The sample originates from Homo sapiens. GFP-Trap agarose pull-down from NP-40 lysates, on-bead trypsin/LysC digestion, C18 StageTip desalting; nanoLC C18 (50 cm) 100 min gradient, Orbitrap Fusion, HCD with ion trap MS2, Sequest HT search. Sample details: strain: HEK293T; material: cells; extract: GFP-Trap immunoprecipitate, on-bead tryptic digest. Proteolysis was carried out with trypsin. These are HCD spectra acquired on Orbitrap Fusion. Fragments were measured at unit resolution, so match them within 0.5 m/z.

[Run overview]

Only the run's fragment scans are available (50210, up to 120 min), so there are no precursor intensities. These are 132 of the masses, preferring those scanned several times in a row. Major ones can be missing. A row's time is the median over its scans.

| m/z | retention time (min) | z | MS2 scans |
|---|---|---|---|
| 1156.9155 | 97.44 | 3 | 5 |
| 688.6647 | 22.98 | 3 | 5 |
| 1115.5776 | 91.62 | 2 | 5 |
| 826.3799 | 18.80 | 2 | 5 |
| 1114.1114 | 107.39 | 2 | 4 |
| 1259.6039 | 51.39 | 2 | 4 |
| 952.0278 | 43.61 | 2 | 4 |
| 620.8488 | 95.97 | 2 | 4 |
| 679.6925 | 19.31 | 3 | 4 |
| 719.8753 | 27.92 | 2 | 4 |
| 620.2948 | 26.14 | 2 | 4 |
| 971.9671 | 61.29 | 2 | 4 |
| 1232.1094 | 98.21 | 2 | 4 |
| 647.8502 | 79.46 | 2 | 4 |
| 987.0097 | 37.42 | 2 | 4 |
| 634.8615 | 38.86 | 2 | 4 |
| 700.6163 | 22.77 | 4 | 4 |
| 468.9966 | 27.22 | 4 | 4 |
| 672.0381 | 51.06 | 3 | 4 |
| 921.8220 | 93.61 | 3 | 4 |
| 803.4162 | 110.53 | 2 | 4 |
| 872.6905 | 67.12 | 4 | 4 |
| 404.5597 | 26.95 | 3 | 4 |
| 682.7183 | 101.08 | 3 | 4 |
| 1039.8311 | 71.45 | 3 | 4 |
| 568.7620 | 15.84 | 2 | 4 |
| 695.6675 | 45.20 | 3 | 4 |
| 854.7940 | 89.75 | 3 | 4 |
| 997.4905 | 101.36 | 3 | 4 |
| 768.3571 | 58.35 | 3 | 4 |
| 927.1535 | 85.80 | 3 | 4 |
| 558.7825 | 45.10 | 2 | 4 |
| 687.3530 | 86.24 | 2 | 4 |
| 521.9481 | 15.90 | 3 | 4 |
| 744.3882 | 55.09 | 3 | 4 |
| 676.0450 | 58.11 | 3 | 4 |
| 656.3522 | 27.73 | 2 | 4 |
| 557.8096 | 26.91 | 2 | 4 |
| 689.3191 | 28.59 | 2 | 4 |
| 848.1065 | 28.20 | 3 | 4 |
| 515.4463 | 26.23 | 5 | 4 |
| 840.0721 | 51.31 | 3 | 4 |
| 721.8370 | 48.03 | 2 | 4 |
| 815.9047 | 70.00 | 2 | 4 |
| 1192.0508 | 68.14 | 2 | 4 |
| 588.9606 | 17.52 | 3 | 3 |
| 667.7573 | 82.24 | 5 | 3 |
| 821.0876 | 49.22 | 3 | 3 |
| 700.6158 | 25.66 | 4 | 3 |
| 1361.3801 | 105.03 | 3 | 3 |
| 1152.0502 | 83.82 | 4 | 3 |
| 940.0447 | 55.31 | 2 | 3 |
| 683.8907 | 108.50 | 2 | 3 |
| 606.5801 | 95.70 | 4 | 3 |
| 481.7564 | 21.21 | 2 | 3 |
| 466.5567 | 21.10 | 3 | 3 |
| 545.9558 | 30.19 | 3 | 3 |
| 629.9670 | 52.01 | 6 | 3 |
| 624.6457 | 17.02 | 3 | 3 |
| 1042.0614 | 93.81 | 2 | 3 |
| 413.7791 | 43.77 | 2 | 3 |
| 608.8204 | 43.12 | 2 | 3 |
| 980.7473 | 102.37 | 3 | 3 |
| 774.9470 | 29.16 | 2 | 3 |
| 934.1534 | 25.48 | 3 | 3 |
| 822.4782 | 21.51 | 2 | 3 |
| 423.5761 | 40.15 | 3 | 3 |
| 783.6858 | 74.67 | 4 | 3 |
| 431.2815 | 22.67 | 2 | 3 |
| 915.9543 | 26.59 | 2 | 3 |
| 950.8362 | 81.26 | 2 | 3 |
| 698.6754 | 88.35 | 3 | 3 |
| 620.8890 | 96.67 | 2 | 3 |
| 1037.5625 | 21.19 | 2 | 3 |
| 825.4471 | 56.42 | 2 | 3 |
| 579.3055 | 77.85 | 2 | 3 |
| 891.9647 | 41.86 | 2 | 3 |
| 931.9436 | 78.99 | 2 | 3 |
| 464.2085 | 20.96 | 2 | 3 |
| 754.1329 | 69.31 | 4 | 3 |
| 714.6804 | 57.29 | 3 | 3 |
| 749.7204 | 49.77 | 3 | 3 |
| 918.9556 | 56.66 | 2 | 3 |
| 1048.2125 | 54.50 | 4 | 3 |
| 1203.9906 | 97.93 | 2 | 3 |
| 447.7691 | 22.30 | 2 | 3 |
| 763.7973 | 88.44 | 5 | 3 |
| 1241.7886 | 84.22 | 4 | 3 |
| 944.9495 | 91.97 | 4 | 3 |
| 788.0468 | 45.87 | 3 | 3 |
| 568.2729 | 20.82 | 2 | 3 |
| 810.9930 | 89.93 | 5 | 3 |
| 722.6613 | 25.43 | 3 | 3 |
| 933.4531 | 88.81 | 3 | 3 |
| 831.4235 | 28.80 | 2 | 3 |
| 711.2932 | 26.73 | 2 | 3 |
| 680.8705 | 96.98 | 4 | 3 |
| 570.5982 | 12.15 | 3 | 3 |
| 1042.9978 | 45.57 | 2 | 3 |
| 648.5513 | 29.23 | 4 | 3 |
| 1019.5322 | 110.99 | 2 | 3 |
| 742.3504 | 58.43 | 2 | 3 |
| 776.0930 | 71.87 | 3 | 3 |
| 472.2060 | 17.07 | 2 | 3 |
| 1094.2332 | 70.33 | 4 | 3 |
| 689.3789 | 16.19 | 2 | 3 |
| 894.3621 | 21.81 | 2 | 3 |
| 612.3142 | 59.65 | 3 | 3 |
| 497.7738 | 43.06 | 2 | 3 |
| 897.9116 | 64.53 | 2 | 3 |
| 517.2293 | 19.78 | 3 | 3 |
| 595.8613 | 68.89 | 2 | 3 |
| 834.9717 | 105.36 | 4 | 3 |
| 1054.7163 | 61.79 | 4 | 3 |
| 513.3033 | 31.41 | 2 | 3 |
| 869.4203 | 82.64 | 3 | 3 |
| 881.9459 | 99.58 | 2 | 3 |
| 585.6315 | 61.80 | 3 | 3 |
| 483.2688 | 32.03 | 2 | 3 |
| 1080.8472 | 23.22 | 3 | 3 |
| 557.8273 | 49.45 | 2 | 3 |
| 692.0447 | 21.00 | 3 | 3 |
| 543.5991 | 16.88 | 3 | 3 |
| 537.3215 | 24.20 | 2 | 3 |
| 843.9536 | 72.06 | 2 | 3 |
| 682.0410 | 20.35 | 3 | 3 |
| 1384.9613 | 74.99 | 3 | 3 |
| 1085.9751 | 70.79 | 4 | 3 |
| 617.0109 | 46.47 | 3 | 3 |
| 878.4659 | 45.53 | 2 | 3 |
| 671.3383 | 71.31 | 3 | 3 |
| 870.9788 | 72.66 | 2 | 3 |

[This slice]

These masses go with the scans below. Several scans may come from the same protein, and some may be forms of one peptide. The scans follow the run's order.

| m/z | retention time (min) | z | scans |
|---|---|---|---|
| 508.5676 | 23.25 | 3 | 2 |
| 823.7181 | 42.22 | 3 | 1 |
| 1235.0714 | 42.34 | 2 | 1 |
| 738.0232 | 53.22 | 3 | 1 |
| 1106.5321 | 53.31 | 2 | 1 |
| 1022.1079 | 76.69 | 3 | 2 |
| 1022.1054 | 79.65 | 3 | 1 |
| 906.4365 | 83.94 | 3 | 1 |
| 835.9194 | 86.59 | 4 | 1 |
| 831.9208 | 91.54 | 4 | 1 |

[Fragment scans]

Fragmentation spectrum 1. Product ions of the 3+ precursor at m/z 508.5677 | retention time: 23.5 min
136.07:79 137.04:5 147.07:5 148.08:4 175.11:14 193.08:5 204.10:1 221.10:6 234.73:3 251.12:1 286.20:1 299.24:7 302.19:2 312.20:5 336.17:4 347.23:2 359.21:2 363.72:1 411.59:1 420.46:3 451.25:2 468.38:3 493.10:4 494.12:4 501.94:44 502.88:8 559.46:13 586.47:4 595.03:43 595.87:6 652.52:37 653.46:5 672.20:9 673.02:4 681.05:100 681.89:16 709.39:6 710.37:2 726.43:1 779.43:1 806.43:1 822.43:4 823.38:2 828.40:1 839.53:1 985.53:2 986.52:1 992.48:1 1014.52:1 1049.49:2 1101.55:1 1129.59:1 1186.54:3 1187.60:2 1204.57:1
Assignments: y1 +R (175.11); y2 +H (312.20); y3 +R (468.38); y3^2 (234.73); y4^2 +E (299.24); y6^2 +LE (420.46); y7^2 +Y (501.94); y8^2 +D (559.46); y9^2 +A (595.03); y10^2 +D (652.52); y11^2 +G (681.05); b2 +YG (221.10); b3 +D (336.17); y3-NH3 (451.25); y5-NH3 (709.39); y6-NH3 (822.43); a2 (193.08); y11-H2O^2 or y11-NH3^2 (672.20); imm. Y (136.07); y5-NH3+i (710.37); y6-NH3+i (823.38)
Proposed sequence: YGDADYLEERHR
Confidence: 0.99
Competing matches: none
Source protein: CTP synthase 1 (CTPS1, P17812)

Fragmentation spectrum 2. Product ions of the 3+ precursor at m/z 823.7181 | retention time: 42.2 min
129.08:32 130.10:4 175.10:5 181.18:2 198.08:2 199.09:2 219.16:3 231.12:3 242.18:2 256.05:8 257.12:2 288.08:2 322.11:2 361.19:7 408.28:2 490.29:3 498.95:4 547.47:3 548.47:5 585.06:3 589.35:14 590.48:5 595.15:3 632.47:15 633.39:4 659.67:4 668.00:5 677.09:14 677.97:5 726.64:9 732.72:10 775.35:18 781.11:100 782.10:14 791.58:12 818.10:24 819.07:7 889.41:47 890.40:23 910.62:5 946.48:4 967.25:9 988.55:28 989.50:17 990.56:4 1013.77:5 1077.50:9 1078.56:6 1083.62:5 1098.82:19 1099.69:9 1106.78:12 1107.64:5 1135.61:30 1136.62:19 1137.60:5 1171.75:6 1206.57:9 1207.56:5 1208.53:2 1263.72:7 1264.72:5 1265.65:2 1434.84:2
Assignments: y1 +R (175.10); y3 +GE (361.19); y3^2 (181.18); y4 +E (490.29); y5 +V (589.35); y8 +GQD (889.41); y9 +V (988.55); y10 +F (1135.61); y11 +K (1263.72); y11^2 (632.47); y16^2 (910.62); y17^2 +L (967.25); b7^2 (547.47); b8 +L (1206.57); b9^2 +K (668.00); b17^2 (1083.62); b10-H2O^2 or b10-NH3^2 (732.72); y18^3 or y14^2 (781.11); prec-H2O^3 (818.10); y5+i (590.48); y9+i (989.50); y10+i (1136.62); b8+i (1207.56); y11+i (1264.72)
Proposed sequence: KC[Glutathione]LEEQGLKFVGQDVEGER
Confidence: 0.90
Competing matches: none
Source protein: CTP synthase 1 (CTPS1, P17812)

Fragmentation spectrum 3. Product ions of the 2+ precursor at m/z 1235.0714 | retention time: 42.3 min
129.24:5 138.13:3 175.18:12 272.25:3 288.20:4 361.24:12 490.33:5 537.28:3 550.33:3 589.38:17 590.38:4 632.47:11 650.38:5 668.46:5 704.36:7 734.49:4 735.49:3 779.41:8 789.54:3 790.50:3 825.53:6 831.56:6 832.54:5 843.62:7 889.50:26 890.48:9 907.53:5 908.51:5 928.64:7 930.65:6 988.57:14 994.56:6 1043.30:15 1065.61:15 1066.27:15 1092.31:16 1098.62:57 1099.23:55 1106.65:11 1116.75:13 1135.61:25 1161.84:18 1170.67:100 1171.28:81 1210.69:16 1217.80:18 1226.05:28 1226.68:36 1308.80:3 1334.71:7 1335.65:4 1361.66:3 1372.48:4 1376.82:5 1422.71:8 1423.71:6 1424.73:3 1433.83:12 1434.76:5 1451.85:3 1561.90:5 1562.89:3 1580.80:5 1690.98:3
The same neutral mass as scan 2, in a different charge state and at about the same time. Shared peaks include that scan's y1, y3, y4, y5, y8, y9 and y10.
Assignments: y1 +R (175.18); y3 +GE (361.24); y4 +E (490.33); y5 +V (589.38); y6 +D (704.36); y8 +GQ (889.50); y9 +V (988.57); y10 +F (1135.61); y12 +LK (1376.82); y13 +G (1433.83); y14 +Q (1561.90); y15 +E (1690.98); y18^2 +C[Glutathione]LE (1171.28); b2 +KC[Glutathione] (537.28); b3 +L (650.38); b4 +E (779.41); b5 +E (908.51); b9 (1334.71); b11 +FV (1580.80); a7 (1065.61); y11^2 or b3-H2O (632.47); prec-H2O^2 (1226.05); y5+i (590.38); b9+i (1335.65); y13+i (1434.76)
Proposed sequence: KC[Glutathione]LEEQGLKFVGQDVEGER
Confidence: 0.90
Competing matches: none
Source protein: CTP synthase 1 (CTPS1, P17812)

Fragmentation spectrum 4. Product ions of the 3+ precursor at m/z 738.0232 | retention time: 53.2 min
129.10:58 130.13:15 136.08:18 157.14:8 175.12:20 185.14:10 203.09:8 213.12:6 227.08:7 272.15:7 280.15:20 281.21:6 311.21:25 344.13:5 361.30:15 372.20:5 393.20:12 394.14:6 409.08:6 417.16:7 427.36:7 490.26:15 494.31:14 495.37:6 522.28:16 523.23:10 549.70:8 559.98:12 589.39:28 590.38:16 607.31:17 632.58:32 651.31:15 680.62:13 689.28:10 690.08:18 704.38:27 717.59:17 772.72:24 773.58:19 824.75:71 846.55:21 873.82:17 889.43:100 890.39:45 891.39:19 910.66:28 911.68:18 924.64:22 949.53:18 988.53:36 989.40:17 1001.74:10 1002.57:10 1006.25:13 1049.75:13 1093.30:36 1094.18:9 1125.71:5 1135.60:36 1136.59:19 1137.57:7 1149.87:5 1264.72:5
Against scan 3, the neutral mass is about 257.08 Da lighter. Shared peaks include that scan's y1, y3, y4, y5, y6, y8, y9 and y10. Moved by the same mass: that scan's b2 to 280.15, b3 to 393.20, b4 to 522.28, b5 to 651.31.
Assignments: y1 +R (175.12); y3 +GE (361.30); y4 +E (490.26); y5 +V (589.39); y6 +D (704.38); y8 +GQ (889.43); y9 +V (988.53); y10 +F (1135.60); y11^2 +K (632.58); y13^2 +GL (717.59); y16^2 +EEQ (910.66); b2 +KC[Trioxidation] (280.15); b3 +L (393.20); b4 +E (522.28); b5 +E (651.31); b8 +QGL (949.53); b10^3 +KF (409.08); y1-H2O (157.14); y3-NH3 (344.13); a4 (494.31); y8+i (890.39); y9+i (989.40); y10+i (1136.59)
Proposed sequence: KC[Trioxidation]LEEQGLKFVGQDVEGER
Confidence: 0.90
Competing matches: none
Source protein: CTP synthase 1 (CTPS1, P17812)

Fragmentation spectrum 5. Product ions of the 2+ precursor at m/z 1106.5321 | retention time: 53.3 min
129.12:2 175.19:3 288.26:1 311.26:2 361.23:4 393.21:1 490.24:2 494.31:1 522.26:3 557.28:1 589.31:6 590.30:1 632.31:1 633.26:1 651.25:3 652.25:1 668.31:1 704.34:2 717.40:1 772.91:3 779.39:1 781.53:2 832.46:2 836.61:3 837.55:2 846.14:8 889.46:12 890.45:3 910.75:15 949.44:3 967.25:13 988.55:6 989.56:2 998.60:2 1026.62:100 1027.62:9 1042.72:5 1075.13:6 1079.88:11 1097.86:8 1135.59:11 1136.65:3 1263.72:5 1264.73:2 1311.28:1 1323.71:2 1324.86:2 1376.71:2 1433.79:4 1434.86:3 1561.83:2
The same neutral mass as scan 4, at another charge and at about the same time. The peaks in common include scan 4's y3, y4, y5, y6, y8, y9, y10 and y16^2.
Assignments: y1 +R (175.19); y3 +GE (361.23); y4 +E (490.24); y5 +V (589.31); y6 +D (704.34); y7 +Q (832.46); y8 +G (889.46); y9 +V (988.55); y10 +F (1135.59); y11 +K (1263.72); y13 +GL (1433.79); y14 +Q (1561.83); y14^2 (781.53); y15^2 +E (846.14); y16^2 +E (910.75); y17^2 +L (967.25); y18^2 +C[Trioxidation] (1042.72); b3 +KC[Trioxidation]L (393.21); b4 +E (522.26); b5 +E (651.25); b6 +Q (779.39); b8 +GL (949.44); b11 +KFV (1323.71); b5-H2O (633.26); y5+i (590.30); b5+i (652.25); y8+i (890.45); y9+i (989.56); y10+i (1136.65); y11+i (1264.73); b11+i (1324.86); y13+i (1434.86)
Proposed sequence: KC[Trioxidation]LEEQGLKFVGQDVEGER
Confidence: 0.90
Competing matches: none
Source protein: CTP synthase 1 (CTPS1, P17812)

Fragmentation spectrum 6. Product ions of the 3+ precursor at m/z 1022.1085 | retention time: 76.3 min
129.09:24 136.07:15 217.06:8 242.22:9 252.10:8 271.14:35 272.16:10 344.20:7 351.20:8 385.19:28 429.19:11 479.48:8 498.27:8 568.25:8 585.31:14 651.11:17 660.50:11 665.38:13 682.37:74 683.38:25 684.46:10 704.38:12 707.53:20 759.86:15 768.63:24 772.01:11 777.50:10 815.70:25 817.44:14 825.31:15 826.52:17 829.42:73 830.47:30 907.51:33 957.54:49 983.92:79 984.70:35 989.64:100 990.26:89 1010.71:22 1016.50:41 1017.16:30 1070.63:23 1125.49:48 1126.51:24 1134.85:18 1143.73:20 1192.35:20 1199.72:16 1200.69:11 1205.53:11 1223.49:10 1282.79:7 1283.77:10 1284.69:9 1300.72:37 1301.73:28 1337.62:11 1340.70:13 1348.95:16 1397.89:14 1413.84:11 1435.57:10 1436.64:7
Assignments: y2 +HD (271.14); y3 +N (385.19); y4 +I (498.27); y5 +S (585.31); y6 +P (682.37); y7 +F (829.42); y8 +K (957.54); y8^2 (479.48); y9 +L (1070.63); y10 +E (1199.72); y11 +T (1300.72); y11^2 (651.11); y12 +I (1413.84); y12^2 (707.53); y13^2 +E (772.01); y14^2 +S (815.70); y26^3 (983.92); b2 +DT (217.06); b7 (825.31); b11 (1223.49); b13 +PD (1435.57); b15^2 +SE (826.52); b21^2 (1192.35); b24^2 +PSI (1340.70); b25^2 +N (1397.89); y5-NH3 (568.25); y6-NH3 (665.38); y11-H2O (1282.79); b11-H3PO4 (1125.49); b11-H2O (1205.53); b13-H3PO4 (1337.62); b15-H3PO4^2 (777.50); b15-H2O^2 (817.44); b25-H3PO4^2 (1348.95); prec-H3PO4^3 (989.64); prec-H2O^3 (1016.50); imm. Y (136.07); y6+i (683.38); y7+i (830.47); b11-H3PO4+i (1126.51); y10+i (1200.69); y11+i (1301.73); b13+i (1436.64)
Proposed sequence: DTYSDRSGSSS[Phospho]PDSEITELKFPSINHD
Confidence: 0.40
Competing matches: DTYSDRSGS[Phospho]SSPDSEITELKFPSINHD (0.20); DTYS[Phospho]DRSGSSSPDSEITELKFPSINHD (0.20); DTYSDRSGSS[Phospho]SPDSEITELKFPSINHD (0.10); other (0.10)
Source protein: CTP synthase 1 (CTPS1, P17812)

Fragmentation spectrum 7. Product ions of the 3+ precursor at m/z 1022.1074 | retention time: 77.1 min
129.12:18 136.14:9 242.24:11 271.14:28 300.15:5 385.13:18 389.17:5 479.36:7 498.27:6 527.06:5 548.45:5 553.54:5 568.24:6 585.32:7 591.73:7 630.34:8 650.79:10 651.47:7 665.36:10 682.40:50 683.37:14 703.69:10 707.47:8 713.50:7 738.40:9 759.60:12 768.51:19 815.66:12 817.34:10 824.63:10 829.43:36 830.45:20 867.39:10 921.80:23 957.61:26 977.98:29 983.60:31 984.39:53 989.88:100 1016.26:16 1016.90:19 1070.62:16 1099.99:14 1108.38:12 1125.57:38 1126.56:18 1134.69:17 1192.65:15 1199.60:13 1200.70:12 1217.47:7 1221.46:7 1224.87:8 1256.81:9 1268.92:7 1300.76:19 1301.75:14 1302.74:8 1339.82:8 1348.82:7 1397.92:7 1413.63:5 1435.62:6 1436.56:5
Assignments: y2 +HD (271.14); y3 +N (385.13); y4 +I (498.27); y5 +S (585.32); y6 +P (682.40); y7 +F (829.43); y8 +K (957.61); y8^2 (479.36); y9 +L (1070.62); y10 +E (1199.60); y11 +T (1300.76); y11^2 (650.79); y12^2 +I (707.47); y14^2 +SE (815.66); y16^2 +PD (921.80); b6 (738.40); b13 (1435.62); b25^2 (1397.92); y5-NH3 (568.24); y6-NH3 (665.36); b11-H3PO4 (1125.57); b15-H2O^2 (817.34); b25-H3PO4^2 (1348.82); b26^3 or y26-H2O^3 (977.98); prec-H3PO4^3 (989.88); prec-H2O^3 (1016.26); imm. Y (136.14); y6+i (683.37); y7+i (830.45); b11-H3PO4+i (1126.56); y10+i (1200.70); y11+i (1301.75); b13+i (1436.56)
Proposed sequence: DTYSDRSGSSS[Phospho]PDSEITELKFPSINHD
Confidence: 0.60
Competing matches: DTYSDRS[Phospho]GSSSPDSEITELKFPSINHD (0.10); DTYSDRSGS[Phospho]SSPDSEITELKFPSINHD (0.10); DTYSDRSGSS[Phospho]SPDSEITELKFPSINHD (0.05)
Source protein: CTP synthase 1 (CTPS1, P17812)

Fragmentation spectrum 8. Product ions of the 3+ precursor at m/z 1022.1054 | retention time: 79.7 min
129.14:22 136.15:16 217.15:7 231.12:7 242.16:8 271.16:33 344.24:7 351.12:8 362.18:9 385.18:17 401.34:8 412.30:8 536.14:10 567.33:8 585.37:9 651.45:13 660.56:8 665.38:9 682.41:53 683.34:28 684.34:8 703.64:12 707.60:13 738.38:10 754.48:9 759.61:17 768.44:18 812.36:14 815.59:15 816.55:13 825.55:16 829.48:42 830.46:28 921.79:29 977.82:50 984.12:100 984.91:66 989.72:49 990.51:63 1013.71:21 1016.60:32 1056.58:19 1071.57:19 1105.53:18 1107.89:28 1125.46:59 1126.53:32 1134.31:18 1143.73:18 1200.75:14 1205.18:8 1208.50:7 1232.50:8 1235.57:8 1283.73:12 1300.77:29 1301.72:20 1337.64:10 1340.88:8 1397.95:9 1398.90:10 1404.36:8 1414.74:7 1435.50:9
Assignments: y2 +HD (271.16); y3 +N (385.18); y5 +SI (585.37); y6 +P (682.41); y7 +F (829.48); y9^2 +LK (536.14); y11 +TE (1300.77); y12^2 +I (707.60); y14^2 +SE (815.59); y16^2 +PD (921.79); y26^3 (984.12); b2 +DT (217.15); b6 (738.38); b7 +S (825.55); b10 +GSS (1056.58); b13 +S[Phospho]PD (1435.50); b24^2 (1340.88); b25^2 +N (1397.95); b26^3 +H (977.82); y5-H2O (567.33); y6-NH3 (665.38); y7-NH3 (812.36); y11-NH3 (1283.73); y20-H3PO4^2 (1071.57); b3-H2O (362.18); b11-H3PO4 (1125.46); b13-H3PO4 (1337.64); prec-H3PO4^3 (989.72); imm. Y (136.15); y6+i (683.34); y7+i (830.46); b11-H3PO4+i (1126.53); y11+i (1301.72)
Proposed sequence: DTYSDRSGSSS[Phospho]PDSEITELKFPSINHD
Confidence: 0.80
Competing matches: DTYSDRSGS[Phospho]SSPDSEITELKFPSINHD (0.05); other (0.15)
Source protein: CTP synthase 1 (CTPS1, P17812)

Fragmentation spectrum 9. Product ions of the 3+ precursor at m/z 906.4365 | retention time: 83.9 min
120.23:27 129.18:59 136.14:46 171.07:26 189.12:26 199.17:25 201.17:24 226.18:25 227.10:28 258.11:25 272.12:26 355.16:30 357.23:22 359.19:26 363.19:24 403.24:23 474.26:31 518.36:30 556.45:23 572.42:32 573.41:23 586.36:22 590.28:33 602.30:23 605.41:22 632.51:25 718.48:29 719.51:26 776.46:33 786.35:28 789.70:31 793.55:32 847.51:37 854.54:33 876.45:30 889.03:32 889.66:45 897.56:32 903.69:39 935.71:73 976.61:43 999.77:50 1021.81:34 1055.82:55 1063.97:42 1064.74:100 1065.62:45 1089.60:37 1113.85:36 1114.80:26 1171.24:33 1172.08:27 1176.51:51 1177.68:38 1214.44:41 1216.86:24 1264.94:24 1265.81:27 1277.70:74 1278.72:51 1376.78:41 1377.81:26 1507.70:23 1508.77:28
Assignments: y4 (518.36); y6 +SL (718.48); y7 +E (847.51); y8 +E (976.61); y9 +L (1089.60); y10 +S (1176.51); y11 +T (1277.70); y12 +V (1376.78); y13 +M (1507.70); y17^2 (999.77); y18^2 +E (1063.97); y19^2 +V (1113.85); y21^2 +SN (1214.44); y22^2 +T (1264.94); b2 +TS (189.12); b6 (590.28); b11^2 (605.41); y1-H2O (129.18); y2-H2O (258.11); b2-H2O (171.07); b3-H2O (272.12); b4-H2O (359.19); b5-NH3 (474.26); y16^2 or b17^2 (935.71); imm. Y (136.14); y10+i (1177.68); y11+i (1278.72); y12+i (1377.81)
Proposed sequence: TSTSNVEQYQAMVTSLEESLNKEK via the M+1 peak
Confidence: 0.75
Competing matches: TSTSNVEQYQ[Deamidated]AMVTSLEESLNKEK (0.10); other (0.15)
Source protein: Nucleoprotein TPR (TPR, P12270)

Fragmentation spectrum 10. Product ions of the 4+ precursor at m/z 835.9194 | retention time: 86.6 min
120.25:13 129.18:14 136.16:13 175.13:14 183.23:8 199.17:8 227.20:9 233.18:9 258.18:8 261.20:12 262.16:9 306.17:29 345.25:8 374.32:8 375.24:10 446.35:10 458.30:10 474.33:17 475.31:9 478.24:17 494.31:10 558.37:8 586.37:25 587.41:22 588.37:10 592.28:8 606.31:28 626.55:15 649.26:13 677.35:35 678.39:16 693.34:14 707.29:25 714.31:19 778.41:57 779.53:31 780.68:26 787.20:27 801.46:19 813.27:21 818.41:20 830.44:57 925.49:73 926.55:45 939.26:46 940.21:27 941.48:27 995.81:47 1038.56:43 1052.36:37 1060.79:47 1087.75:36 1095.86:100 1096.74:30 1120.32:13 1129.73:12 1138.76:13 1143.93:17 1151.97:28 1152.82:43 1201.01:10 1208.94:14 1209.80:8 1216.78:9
Assignments: y1 +R (175.13); y2 +M (306.17); y4 +GD (478.24); y5 +Q (606.31); y6 +A (677.35); y7 +T (778.41); y8 +F (925.49); y9 +I (1038.56); b2 +LM[Oxidation] (261.20); b3 +N (375.24); b4 +V (474.33); b9 (1129.73); b16^2 (939.26); b16^3 (626.55); b17^2 +L (995.81); b18^3 +E (707.29); b19^2 +A (1095.86); b21^2 +II (1208.94); a2 (233.18); imm. F (120.25); imm. Y (136.16); y6+i (678.39); y7+i (779.53); y8+i (926.55)
Proposed sequence: LM[Oxidation]NVIEKERVPYTDDGLEAIIFTAQGDMR
Confidence: 0.99
Competing matches: none
Source protein: Replication factor C subunit 2 (RFC2, P35250)

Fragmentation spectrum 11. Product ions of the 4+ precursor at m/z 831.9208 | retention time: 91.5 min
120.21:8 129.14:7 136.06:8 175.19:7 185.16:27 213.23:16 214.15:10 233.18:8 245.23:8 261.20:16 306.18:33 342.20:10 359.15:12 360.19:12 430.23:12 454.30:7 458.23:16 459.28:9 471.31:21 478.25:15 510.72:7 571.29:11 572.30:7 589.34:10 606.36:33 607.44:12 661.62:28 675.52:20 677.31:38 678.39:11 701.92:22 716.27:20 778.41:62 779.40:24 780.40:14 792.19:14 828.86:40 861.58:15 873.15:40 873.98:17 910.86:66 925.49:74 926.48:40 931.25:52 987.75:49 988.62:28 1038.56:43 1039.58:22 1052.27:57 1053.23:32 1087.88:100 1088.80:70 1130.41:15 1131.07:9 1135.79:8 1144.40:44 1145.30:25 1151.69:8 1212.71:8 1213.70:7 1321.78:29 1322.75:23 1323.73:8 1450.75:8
Relative to scan 10, this peptide measures about 15.99 Da lighter. Recurring here: scan 10's y1, y2, y4, y5, y6, y7, y8 and y9. Moved by the same mass, divided by the ion's charge: that scan's b2 to 245.23, b3 to 359.15, b4 to 458.23, b16^2 to 931.25, b17^2 to 987.75.
Assignments: y1 +R (175.19); y2 +M (306.18); y4 +GD (478.25); y5 +Q (606.36); y6 +A (677.31); y7 +T (778.41); y8 +F (925.49); y9 +I (1038.56); y10 +I (1151.69); b2 +LM (245.23); b3 +N (359.15); b4 +V (458.23); b5 +I (571.29); b10 (1212.71); b16^2 (931.25); b17^2 +L (987.75); b18^2 +E (1052.27); b18^3 (701.92); b19^2 +A (1087.88); b20^2 +I (1144.40); y5-NH3 (589.34); y8-H2O^2 (454.30); b3-NH3 (342.20); imm. F (120.21); imm. Y (136.06); y5+i (607.44); y6+i (678.39); y7+i (779.40); y8+i (926.48); y9+i (1039.58); b10+i (1213.70)
Proposed sequence: LMNVIEKERVPYTDDGLEAIIFTAQGDMR
Confidence: 0.99
Competing matches: none
Source protein: Replication factor C subunit 2 (RFC2, P35250)

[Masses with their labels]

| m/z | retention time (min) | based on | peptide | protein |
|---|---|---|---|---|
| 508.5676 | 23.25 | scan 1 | YGDADYLEERHR | CTPS1 |
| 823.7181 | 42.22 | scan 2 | KC[Glutathione]LEEQGLKFVGQDVEGER | CTPS1 |
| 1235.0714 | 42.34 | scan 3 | KC[Glutathione]LEEQGLKFVGQDVEGER | CTPS1 |
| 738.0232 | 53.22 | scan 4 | KC[Trioxidation]LEEQGLKFVGQDVEGER | CTPS1 |
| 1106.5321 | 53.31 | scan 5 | KC[Trioxidation]LEEQGLKFVGQDVEGER | CTPS1 |
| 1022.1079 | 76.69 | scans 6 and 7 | DTYSDRSGSSS[Phospho]PDSEITELKFPSINHD (site uncertain) | CTPS1 |
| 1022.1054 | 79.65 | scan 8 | DTYSDRSGSSS[Phospho]PDSEITELKFPSINHD (site uncertain) | CTPS1 |
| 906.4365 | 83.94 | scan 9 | TSTSNVEQYQAMVTSLEESLNKEK via the M+1 peak (uncertain) | TPR |
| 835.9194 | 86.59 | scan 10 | LM[Oxidation]NVIEKERVPYTDDGLEAIIFTAQGDMR | RFC2 |
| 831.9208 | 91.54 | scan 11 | LMNVIEKERVPYTDDGLEAIIFTAQGDMR | RFC2 |

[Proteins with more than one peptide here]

- Scans 1, 2, 3, 4, 5, 6, 7 and 8: 3 peptides of CTP synthase 1 (CTPS1, P17812). These scans cover residues 468-479, 490-508 and 565-591 of its 591 residues.